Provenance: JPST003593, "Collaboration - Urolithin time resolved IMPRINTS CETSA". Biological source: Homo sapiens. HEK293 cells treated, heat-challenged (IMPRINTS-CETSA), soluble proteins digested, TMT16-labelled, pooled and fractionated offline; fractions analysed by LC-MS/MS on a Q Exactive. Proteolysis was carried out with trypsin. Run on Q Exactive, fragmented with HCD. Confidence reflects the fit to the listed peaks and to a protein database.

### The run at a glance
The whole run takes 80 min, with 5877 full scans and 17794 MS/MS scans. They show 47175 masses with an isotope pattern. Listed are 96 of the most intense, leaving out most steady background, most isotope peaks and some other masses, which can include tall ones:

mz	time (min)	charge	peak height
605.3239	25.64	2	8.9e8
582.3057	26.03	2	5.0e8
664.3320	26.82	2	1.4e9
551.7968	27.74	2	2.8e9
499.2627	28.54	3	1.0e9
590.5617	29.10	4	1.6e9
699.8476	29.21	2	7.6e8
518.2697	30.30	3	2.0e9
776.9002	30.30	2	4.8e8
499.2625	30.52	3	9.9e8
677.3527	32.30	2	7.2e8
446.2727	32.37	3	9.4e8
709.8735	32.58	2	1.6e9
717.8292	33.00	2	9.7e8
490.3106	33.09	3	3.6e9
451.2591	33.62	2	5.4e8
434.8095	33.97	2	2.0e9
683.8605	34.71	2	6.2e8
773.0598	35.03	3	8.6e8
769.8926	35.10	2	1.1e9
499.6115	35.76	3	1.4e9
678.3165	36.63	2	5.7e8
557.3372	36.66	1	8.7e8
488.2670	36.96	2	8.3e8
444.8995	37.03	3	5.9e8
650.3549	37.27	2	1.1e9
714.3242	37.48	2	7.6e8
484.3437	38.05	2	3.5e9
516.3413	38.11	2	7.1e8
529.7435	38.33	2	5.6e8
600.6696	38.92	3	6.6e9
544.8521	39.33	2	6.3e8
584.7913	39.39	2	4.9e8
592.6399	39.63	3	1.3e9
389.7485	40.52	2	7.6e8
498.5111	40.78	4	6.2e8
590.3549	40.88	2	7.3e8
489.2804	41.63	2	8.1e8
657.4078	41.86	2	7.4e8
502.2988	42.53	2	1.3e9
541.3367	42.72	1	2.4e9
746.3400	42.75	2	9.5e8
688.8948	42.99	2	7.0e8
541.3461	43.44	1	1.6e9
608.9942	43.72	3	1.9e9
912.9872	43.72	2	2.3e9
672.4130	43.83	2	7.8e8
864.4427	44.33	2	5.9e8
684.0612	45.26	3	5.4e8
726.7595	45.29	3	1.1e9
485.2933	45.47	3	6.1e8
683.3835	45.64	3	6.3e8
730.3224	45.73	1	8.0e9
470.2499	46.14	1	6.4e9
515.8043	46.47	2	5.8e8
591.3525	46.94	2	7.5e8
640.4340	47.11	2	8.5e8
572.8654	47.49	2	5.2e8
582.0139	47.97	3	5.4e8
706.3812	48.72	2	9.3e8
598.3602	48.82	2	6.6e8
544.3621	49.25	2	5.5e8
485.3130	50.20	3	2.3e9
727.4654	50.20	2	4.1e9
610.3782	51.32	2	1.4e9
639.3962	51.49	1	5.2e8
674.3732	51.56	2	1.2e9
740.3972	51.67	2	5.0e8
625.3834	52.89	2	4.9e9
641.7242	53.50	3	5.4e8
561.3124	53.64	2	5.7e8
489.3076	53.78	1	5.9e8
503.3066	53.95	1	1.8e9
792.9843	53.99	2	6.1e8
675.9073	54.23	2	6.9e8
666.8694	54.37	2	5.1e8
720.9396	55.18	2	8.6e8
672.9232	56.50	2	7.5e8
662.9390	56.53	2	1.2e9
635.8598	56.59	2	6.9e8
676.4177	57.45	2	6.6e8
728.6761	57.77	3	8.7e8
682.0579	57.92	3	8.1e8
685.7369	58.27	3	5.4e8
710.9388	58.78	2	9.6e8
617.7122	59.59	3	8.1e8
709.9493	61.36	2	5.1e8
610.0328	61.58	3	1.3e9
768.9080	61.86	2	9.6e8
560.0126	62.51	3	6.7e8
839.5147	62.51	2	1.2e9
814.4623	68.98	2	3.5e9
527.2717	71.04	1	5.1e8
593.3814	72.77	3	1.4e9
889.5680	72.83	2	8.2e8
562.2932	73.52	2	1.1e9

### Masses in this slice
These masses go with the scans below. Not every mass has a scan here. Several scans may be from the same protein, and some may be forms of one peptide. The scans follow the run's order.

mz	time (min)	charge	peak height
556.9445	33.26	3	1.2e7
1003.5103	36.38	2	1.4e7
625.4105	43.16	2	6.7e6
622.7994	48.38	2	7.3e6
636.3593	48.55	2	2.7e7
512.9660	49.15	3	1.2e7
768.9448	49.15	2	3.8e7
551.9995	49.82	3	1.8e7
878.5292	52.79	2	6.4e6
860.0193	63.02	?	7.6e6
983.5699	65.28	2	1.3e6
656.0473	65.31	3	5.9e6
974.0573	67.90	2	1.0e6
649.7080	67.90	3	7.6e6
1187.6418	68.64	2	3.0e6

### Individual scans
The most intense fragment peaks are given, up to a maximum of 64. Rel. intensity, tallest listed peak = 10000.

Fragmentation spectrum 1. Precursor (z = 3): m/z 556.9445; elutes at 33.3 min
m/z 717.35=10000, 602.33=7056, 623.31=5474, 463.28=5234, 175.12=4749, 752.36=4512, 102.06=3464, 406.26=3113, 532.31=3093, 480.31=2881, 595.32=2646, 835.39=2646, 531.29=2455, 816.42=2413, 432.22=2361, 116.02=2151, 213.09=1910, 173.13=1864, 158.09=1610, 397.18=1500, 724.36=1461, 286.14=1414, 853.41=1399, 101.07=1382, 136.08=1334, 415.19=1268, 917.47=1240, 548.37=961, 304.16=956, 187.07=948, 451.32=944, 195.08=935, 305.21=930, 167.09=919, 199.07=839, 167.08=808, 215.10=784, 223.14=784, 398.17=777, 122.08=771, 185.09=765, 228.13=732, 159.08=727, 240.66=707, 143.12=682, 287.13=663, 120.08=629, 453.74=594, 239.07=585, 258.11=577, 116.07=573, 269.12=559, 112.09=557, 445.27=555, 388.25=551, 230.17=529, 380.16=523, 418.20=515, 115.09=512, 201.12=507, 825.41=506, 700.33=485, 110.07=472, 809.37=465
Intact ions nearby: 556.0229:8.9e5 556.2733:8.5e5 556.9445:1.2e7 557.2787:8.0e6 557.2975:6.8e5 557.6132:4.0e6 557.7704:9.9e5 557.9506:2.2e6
Peak labels:
175.12: y1
304.16: y2
432.22: y3
531.29: y4
602.33: y5
717.35: y6
816.42: y7
917.47: y8
406.26: b1
463.28: b2
623.31: b3
752.36: b4
853.41: b5
158.09: y1-NH3
287.13: y2-NH3
415.19: y3-NH3
700.33: y6-NH3
445.27: b2-H2O
835.39: b5-H2O
595.32: a3
724.36: a4
825.41: a5
159.08: int DA-CO
173.13: int TV-CO
187.07: int DA
201.12: int TV
215.10: int VD
228.13: int VQ
258.11: int QE
286.14: int VDA
101.07: imm. Q
102.06: imm. E
112.09: imm. R-NH3
305.21: intact tag
Suggested sequence: (tmtpro)-TGC(cam)ETVDAVQER (confident)
Protein: SUN domain-containing protein 1 (SUN1, O94901)

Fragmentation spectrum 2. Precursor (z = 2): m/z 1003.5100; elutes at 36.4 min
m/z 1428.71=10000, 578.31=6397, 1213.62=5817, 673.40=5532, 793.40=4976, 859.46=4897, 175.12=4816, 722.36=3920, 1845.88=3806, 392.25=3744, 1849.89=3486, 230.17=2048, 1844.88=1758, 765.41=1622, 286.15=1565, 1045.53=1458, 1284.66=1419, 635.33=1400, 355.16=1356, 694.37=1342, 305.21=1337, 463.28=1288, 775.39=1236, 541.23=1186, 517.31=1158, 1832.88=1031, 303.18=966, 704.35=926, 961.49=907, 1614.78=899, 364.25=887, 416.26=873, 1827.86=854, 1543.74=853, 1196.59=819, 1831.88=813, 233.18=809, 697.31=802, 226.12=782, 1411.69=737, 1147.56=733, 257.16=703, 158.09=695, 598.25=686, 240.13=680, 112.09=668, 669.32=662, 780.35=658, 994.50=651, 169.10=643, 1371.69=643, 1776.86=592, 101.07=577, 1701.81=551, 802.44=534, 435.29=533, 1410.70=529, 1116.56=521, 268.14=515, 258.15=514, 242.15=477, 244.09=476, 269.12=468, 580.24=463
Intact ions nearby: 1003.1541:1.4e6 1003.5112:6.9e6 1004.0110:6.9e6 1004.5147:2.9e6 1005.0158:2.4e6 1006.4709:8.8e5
Peak labels:
175.12: y1
303.18: y2
416.26: y3
517.31: y4
673.40: y6
802.44: y7
859.46: y8
1045.53: y10
1116.56: y11
1213.62: y12
1284.66: y13
1371.69: y14
1428.71: y15
1543.74: y16
1614.78: y17
392.25: b1
463.28: b2
578.31: b3
635.33: b4
722.36: b5
793.40: b6
961.49: b8
1147.56: b10
158.09: y1-NH3
286.15: y2-NH3
1196.59: y12-NH3
1410.70: y15-H2O
1411.69: y15-NH3
704.35: b5-H2O
775.39: b6-H2O
364.25: a1
435.29: a2
694.37: a5
765.41: a6
994.50: precursor-H2O++
169.10: int AP
226.12: int PAG
240.13: int APA
242.15: int LQ
244.09: int ADG
258.15: int GVT
355.16: int PAGE
541.23: int PAGEGE
101.07: imm. Q
112.09: imm. R-NH3
305.21: intact tag
Suggested sequence: (tmtpro)-SADGSAPAGEGEGVTLQR (confident)
Protein: Large neutral amino acids transporter small subunit 1 (SLC7A5, Q01650)

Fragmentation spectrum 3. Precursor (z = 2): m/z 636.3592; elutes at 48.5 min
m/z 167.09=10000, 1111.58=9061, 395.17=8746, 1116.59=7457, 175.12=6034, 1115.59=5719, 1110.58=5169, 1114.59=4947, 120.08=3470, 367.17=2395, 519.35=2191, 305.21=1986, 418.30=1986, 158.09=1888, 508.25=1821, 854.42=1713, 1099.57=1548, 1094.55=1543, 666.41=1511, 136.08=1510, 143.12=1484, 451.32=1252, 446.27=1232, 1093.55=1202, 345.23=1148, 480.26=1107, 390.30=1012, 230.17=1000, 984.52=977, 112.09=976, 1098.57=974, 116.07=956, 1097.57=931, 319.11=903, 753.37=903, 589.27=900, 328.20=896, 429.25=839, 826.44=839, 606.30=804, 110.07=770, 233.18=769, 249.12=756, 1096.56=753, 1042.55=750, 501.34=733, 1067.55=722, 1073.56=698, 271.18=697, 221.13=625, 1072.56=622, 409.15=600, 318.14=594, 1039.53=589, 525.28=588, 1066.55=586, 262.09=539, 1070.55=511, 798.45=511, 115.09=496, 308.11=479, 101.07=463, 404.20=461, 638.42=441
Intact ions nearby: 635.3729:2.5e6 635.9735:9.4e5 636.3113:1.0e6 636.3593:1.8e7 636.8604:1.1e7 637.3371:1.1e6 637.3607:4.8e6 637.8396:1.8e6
Peak labels:
175.12: y1
345.23: y3
446.27: y4
606.30: y5
753.37: y6
854.42: y7
418.30: b1
519.35: b2
666.41: b3
826.44: b4
984.52: b6
158.09: y1-NH3
271.18: y2-NH3
328.20: y3-NH3
429.25: y4-NH3
589.27: y5-NH3
501.34: b2-H2O
390.30: a1
638.42: a3
798.45: a4
319.11: int C(cam)TG
409.15: int TFC(cam)
112.09: imm. R-NH3
120.08: imm. F
305.21: intact tag
Suggested sequence: (tmtpro)-ITFC(cam)TGIR (confident)
Protein: 26S proteasome non-ATPase regulatory subunit 4 (PSMD4, P55036)

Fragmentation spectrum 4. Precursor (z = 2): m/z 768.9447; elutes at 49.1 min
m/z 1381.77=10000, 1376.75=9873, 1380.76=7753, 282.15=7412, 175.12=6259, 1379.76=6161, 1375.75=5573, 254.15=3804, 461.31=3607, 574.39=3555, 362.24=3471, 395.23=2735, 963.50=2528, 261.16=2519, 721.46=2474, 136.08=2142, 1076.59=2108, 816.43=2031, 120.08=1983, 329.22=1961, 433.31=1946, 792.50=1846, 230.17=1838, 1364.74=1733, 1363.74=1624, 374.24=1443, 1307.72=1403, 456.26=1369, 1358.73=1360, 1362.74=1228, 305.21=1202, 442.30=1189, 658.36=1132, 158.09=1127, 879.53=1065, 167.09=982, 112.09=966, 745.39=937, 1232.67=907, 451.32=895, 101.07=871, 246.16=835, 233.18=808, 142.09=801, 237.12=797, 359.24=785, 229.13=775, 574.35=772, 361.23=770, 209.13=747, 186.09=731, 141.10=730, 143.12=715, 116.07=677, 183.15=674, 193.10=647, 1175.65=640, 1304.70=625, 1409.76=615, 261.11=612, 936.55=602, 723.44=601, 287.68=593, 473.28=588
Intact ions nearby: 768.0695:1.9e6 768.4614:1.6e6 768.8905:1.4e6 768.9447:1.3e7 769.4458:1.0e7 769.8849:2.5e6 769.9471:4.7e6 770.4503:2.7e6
Peak labels:
175.12: y1
246.16: y2
359.24: y3
473.28: y4
658.36: y6
745.39: y7
816.43: y8
963.50: y9
1076.59: y10
1175.65: y11
362.24: b1
461.31: b2
574.39: b3
721.46: b4
792.50: b5
879.53: b6
936.55: b7
158.09: y1-NH3
229.13: y2-NH3
456.26: y4-NH3
433.31: a2
101.07: imm. Q
112.09: imm. R-NH3
120.08: imm. F
305.21: intact tag
Suggested sequence: (tmtpro)-GVLFASGQNLAR (confident)
Protein: Cytosol aminopeptidase (LAP3, P28838)

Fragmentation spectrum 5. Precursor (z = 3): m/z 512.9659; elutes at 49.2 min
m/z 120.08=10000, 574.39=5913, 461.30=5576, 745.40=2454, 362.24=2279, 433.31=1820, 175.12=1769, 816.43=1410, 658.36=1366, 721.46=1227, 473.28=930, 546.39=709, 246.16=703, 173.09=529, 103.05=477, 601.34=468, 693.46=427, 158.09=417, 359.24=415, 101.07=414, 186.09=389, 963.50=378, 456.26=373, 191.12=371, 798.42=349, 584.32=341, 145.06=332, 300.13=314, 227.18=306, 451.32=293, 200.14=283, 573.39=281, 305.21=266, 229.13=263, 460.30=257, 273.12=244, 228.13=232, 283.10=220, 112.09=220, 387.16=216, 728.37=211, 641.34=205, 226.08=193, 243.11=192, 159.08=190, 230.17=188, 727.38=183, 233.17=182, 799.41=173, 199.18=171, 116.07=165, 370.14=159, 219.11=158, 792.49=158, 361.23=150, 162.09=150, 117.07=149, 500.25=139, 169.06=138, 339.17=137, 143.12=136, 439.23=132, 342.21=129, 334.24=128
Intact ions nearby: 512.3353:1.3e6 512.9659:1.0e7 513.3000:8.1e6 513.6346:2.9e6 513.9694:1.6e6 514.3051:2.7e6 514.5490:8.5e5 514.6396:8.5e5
The same neutral mass as scan 4, in a different charge state and at about the same time. Shared peaks include scan 4's y1, y2, y3, y4, y6, y7, y8 and y9.
Peak labels:
175.12: y1
246.16: y2
359.24: y3
473.28: y4
601.34: y5
658.36: y6
745.40: y7
816.43: y8
963.50: y9
362.24: b1
461.30: b2
574.39: b3
721.46: b4
792.49: b5
158.09: y1-NH3
229.13: y2-NH3
342.21: y3-NH3
456.26: y4-NH3
584.32: y5-NH3
641.34: y6-NH3
727.38: y7-H2O
728.37: y7-NH3
798.42: y8-H2O
799.41: y8-NH3
334.24: a1
433.31: a2
546.39: a3
693.46: a4
117.07: int SG-CO
145.06: int SG
159.08: int AS
186.09: int GQ
191.12: int FA-CO
200.14: int NL-CO
219.11: int FA
228.13: int NL
243.11: int QN
273.12: int SGQ
300.13: int GQN
387.16: int SGQN
101.07: imm. Q
112.09: imm. R-NH3
120.08: imm. F
305.21: intact tag
Suggested sequence: (tmtpro)-GVLFASGQNLAR (confident)
Protein: Cytosol aminopeptidase (LAP3, P28838)

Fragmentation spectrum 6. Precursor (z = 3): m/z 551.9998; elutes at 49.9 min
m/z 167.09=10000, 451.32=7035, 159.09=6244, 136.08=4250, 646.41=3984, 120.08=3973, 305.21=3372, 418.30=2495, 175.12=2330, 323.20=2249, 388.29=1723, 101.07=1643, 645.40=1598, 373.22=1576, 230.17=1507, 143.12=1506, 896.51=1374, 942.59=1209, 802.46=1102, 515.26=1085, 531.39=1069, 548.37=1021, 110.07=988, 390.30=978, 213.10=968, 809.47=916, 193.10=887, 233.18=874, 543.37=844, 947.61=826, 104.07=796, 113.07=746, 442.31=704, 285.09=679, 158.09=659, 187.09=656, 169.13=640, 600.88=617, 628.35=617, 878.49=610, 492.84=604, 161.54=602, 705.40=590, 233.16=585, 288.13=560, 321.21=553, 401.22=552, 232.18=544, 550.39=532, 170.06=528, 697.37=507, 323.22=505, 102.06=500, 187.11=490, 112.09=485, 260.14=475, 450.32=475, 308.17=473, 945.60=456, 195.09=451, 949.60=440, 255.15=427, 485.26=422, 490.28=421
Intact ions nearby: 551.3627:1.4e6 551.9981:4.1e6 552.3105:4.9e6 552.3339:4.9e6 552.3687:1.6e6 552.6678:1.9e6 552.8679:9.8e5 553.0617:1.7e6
Peak labels:
451.32: y1
645.40: y2
323.20: y2++
418.30: b1
531.39: b2
646.41: b3
809.47: b4
896.51: b5
878.49: b5-H2O
390.30: a1
110.07: imm. H
136.08: imm. Y
305.21: intact tag
Suggested sequence: (tmtpro)-LLDYSLH(cam)K(tmtpro) (probable)
Protein: Protein canopy homolog 3 (CNPY3, Q9BT09)

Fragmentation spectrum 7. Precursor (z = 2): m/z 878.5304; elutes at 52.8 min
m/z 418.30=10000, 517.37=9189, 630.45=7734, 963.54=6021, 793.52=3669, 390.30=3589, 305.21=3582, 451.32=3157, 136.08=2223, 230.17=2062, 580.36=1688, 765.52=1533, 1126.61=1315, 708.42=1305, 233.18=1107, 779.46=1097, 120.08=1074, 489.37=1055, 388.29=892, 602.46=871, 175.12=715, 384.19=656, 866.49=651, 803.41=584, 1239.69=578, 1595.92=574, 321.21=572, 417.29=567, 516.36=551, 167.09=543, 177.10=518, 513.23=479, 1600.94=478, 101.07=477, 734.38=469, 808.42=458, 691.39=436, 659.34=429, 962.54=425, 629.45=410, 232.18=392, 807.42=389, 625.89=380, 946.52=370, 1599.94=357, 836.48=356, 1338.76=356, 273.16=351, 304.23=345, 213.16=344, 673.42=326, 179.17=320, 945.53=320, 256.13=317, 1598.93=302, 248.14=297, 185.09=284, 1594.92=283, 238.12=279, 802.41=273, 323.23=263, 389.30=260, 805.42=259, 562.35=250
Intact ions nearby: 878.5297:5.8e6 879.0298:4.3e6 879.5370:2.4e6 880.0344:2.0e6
Peak labels:
451.32: y1
580.36: y2
708.42: y3
779.46: y4
866.49: y5
963.54: y6
1126.61: y7
1239.69: y8
1338.76: y9
418.30: b1
517.37: b2
630.45: b3
793.52: b4
562.35: y2-H2O
691.39: y3-NH3
945.53: y6-H2O
946.52: y6-NH3
390.30: a1
489.37: a2
602.46: a3
765.52: a4
185.09: int PS
213.16: int VL
238.12: int PSA-H2O
256.13: int PSA
384.19: int PSAQ
513.23: int PSAQE
101.07: imm. Q
136.08: imm. Y
305.21: intact tag
Suggested sequence: (tmtpro)-LVLYPSAQEK(tmtpro) (confident)
Protein: 2',5'-phosphodiesterase 12 (PDE12, Q6L8Q7)

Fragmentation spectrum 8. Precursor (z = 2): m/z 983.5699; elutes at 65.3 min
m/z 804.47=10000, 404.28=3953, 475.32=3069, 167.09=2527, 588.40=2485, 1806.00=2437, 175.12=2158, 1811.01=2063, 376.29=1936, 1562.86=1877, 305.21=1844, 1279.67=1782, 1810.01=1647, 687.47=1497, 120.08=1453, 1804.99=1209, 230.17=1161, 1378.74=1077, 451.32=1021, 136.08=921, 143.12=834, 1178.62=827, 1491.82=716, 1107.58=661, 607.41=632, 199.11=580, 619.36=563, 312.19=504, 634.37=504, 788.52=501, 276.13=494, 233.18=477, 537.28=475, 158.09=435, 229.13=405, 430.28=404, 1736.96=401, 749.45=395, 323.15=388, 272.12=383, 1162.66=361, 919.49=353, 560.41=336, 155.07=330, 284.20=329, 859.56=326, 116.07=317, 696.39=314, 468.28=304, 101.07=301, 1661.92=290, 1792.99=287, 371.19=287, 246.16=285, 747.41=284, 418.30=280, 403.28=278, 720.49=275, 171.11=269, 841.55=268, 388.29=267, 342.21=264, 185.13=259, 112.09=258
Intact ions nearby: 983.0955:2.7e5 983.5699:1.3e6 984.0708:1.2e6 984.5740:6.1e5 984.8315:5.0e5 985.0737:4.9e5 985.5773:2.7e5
Peak labels:
175.12: y1
246.16: y2
430.28: y4
634.37: y6
804.47: y8
919.49: y9
1107.58: y11
1178.62: y12
1279.67: y13
1378.74: y14
1491.82: y15
1562.86: y16
404.28: b1
475.32: b2
588.40: b3
687.47: b4
788.52: b5
859.56: b6
1162.66: b9
158.09: y1-NH3
229.13: y2-NH3
342.21: y3-NH3
841.55: b6-H2O
376.29: a1
560.41: a3
143.12: int GI-CO
171.11: int GI
185.13: int AL
276.13: int GFA
284.20: int ALV
112.09: imm. R-NH3
120.08: imm. F
305.21: intact tag
Suggested sequence: (tmtpro)-VALVTASTDGIGFAIAR (confident)
Protein: Dehydrogenase/reductase SDR family member 4-like 2 (DHRS4L2, Q6PKH6) (or a close relative)

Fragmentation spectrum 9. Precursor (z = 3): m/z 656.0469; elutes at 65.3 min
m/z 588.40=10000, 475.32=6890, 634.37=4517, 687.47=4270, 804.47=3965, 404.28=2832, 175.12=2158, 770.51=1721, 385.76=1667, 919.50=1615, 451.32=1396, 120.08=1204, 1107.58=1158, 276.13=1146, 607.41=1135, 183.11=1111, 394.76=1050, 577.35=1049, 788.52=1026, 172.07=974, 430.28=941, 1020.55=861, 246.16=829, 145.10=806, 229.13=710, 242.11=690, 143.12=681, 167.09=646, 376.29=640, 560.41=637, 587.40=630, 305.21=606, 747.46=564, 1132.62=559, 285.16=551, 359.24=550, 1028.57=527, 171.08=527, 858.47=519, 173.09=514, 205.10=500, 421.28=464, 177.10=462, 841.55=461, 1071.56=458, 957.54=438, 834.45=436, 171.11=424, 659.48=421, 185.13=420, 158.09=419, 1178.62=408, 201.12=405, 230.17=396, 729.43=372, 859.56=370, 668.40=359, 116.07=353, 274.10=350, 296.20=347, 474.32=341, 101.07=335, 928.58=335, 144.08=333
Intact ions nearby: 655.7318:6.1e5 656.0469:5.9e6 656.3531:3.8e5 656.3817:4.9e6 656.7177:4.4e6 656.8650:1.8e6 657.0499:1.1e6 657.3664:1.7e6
The same neutral mass as scan 8, in a different charge state and at about the same time. Recurring here: scan 8's y1, y2, y4, y6, y8, y9, y11 and y12.
Peak labels:
175.12: y1
246.16: y2
359.24: y3
430.28: y4
577.35: y5
634.37: y6
804.47: y8
919.50: y9
1020.55: y10
1107.58: y11
1178.62: y12
404.28: b1
475.32: b2
588.40: b3
687.47: b4
788.52: b5
859.56: b6
158.09: y1-NH3
229.13: y2-NH3
770.51: b5-H2O
841.55: b6-H2O
928.58: b7-H2O
376.29: a1
560.41: a3
659.48: a4
143.12: int GI-CO
145.10: int TA-CO
171.11: int GI
173.09: int TA
177.10: int GF-CO
183.11: int VT-H2O
185.13: int AL
201.12: int VT
205.10: int GF
274.10: int TDG
276.13: int GFA
120.08: imm. F
305.21: intact tag
Suggested sequence: (tmtpro)-VALVTASTDGIGFAIAR (confident)
Protein: Dehydrogenase/reductase SDR family member 4-like 2 (DHRS4L2, Q6PKH6) (or a close relative)

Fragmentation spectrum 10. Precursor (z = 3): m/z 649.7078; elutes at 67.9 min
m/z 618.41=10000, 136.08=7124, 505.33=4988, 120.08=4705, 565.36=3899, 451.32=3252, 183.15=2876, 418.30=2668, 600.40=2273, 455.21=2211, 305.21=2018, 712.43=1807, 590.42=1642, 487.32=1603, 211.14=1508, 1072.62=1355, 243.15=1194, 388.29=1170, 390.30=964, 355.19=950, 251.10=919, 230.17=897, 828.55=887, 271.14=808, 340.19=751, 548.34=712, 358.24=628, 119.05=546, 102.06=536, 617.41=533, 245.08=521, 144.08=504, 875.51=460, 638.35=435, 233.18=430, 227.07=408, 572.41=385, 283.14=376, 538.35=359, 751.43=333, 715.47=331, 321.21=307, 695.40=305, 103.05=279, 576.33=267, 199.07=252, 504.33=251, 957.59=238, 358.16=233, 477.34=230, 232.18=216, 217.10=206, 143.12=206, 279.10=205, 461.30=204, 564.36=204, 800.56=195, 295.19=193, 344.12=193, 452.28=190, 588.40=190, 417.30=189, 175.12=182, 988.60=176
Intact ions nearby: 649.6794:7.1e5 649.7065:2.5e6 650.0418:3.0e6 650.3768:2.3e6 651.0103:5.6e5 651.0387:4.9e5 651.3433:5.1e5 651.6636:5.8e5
Peak labels:
451.32: y1
565.36: y2
712.43: y3
418.30: b1
505.33: b2
618.41: b3
715.47: b4
828.55: b5
957.59: b6
1072.62: b7
548.34: y2-NH3
695.40: y3-NH3
487.32: b2-H2O
600.40: b3-H2O
390.30: a1
477.34: a2
590.42: a3
800.56: a5
183.15: int LP-CO
211.14: int LP
227.07: int ED-H2O
245.08: int ED
251.10: int DY-CO
279.10: int DY
340.19: int PIE
358.16: int IED
455.21: int PIED
102.06: imm. E
120.08: imm. F
136.08: imm. Y
305.21: intact tag
Suggested sequence: (tmtpro)-ISLPIEDYFNK(tmtpro) (confident)
Protein: Origin recognition complex subunit 3 (ORC3, Q9UBD5)

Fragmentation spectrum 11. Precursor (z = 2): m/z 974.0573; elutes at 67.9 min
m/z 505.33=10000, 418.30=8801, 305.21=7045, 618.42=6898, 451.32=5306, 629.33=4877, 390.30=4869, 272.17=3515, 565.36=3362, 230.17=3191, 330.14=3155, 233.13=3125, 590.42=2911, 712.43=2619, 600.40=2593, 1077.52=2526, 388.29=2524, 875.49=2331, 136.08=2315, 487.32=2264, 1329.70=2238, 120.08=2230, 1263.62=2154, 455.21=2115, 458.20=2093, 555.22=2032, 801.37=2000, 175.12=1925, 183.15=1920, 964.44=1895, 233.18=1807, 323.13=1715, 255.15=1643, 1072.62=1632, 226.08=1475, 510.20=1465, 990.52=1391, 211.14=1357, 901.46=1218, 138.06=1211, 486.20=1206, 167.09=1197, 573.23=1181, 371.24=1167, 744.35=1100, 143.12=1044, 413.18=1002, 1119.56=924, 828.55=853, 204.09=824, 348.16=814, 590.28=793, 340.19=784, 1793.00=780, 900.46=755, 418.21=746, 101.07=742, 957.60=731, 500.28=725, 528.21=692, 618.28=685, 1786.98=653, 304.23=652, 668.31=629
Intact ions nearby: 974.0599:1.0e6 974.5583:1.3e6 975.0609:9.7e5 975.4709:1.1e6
Same neutral mass as scan 10, at another charge and at about the same time. Recurring here: scan 10's b2, b3, b5, b6, b7, y1, y2 and y3.
Peak labels:
451.32: y1
565.36: y2
712.43: y3
875.49: y4
990.52: y5
1119.56: y6
1329.70: y8
418.30: b1
505.33: b2
618.42: b3
828.55: b5
957.60: b6
1072.62: b7
487.32: b2-H2O
600.40: b3-H2O
390.30: a1
590.42: a3
183.15: int LP-CO
211.14: int LP
340.19: int PIE
455.21: int PIED
618.28: int PIEDY
120.08: imm. F
136.08: imm. Y
305.21: intact tag
Suggested sequence: (tmtpro)-ISLPIEDYFNK(tmtpro) (confident)
Protein: Origin recognition complex subunit 3 (ORC3, Q9UBD5)

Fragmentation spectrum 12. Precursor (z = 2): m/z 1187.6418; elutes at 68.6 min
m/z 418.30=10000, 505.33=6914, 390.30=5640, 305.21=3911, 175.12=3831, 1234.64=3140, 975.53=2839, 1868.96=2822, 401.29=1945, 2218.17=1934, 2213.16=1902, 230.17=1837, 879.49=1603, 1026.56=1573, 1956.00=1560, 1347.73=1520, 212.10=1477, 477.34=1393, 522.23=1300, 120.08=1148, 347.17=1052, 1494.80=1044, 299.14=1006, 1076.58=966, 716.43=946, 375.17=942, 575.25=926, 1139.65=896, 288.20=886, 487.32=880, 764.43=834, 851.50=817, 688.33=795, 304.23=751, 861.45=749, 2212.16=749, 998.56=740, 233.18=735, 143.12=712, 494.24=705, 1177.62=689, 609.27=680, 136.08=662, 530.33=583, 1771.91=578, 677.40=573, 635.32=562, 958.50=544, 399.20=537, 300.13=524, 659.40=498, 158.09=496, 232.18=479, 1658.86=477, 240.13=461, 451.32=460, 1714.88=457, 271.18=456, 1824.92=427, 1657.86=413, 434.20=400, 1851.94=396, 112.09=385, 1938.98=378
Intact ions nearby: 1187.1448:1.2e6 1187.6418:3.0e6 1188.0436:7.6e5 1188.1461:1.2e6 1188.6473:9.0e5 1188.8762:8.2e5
Peak labels:
175.12: y1
288.20: y2
401.29: y3
530.33: y4
677.40: y5
764.43: y6
975.53: y8
1076.58: y9
1177.62: y10
1234.64: y11
1347.73: y12
1494.80: y13
1657.86: y14
1714.88: y15
1771.91: y16
1868.96: y17
1956.00: y18
418.30: b1
505.33: b2
659.40: b4
716.43: b5
879.49: b6
1026.56: b7
1139.65: b8
158.09: y1-NH3
271.18: y2-NH3
861.45: y7-NH3
958.50: y8-NH3
1851.94: y17-NH3
487.32: b2-H2O
390.30: a1
477.34: a2
851.50: a6
998.56: a7
212.10: int PN
299.14: int PNS
375.17: int PGGY
522.23: int PGGYF
575.25: int PNSFE
635.32: int PGGYFI
688.33: int PNSFEL
112.09: imm. R-NH3
120.08: imm. F
136.08: imm. Y
305.21: intact tag
1658.86: y14 iso1
Suggested sequence: (tmtpro)-LSPGGYFIGTTPNSFELIR selected as M+1 (confident)
Protein: mRNA cap guanine-N(7) methyltransferase (RNMT, O43148)

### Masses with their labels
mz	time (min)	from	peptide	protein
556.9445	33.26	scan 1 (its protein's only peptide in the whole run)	(tmtpro)-TGC(cam)ETVDAVQER	SUN1 (rests on one peptide)
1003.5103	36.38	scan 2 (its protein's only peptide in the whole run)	(tmtpro)-SADGSAPAGEGEGVTLQR	SLC7A5 (rests on one peptide)
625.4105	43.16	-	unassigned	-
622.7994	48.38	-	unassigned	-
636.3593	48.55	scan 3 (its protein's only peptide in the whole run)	(tmtpro)-ITFC(cam)TGIR	PSMD4 (rests on one peptide)
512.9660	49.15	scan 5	(tmtpro)-GVLFASGQNLAR	LAP3
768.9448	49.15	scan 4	(tmtpro)-GVLFASGQNLAR	LAP3
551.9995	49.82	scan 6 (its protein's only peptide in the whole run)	(tmtpro)-LLDYSLH(cam)K(tmtpro)	CNPY3 (rests on one peptide)
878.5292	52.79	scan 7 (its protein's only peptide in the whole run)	(tmtpro)-LVLYPSAQEK(tmtpro)	PDE12 (rests on one peptide)
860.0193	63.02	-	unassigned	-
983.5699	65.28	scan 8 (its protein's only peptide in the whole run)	(tmtpro)-VALVTASTDGIGFAIAR	DHRS4L2 (or a close relative) (rests on one peptide)
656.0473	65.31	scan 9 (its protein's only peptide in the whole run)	(tmtpro)-VALVTASTDGIGFAIAR	DHRS4L2 (or a close relative) (rests on one peptide)
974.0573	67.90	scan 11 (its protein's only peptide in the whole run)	(tmtpro)-ISLPIEDYFNK(tmtpro)	ORC3 (rests on one peptide)
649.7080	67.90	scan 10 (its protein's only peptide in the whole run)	(tmtpro)-ISLPIEDYFNK(tmtpro)	ORC3 (rests on one peptide)
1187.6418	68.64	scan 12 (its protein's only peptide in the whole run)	(tmtpro)-LSPGGYFIGTTPNSFELIR selected as M+1	RNMT (rests on one peptide)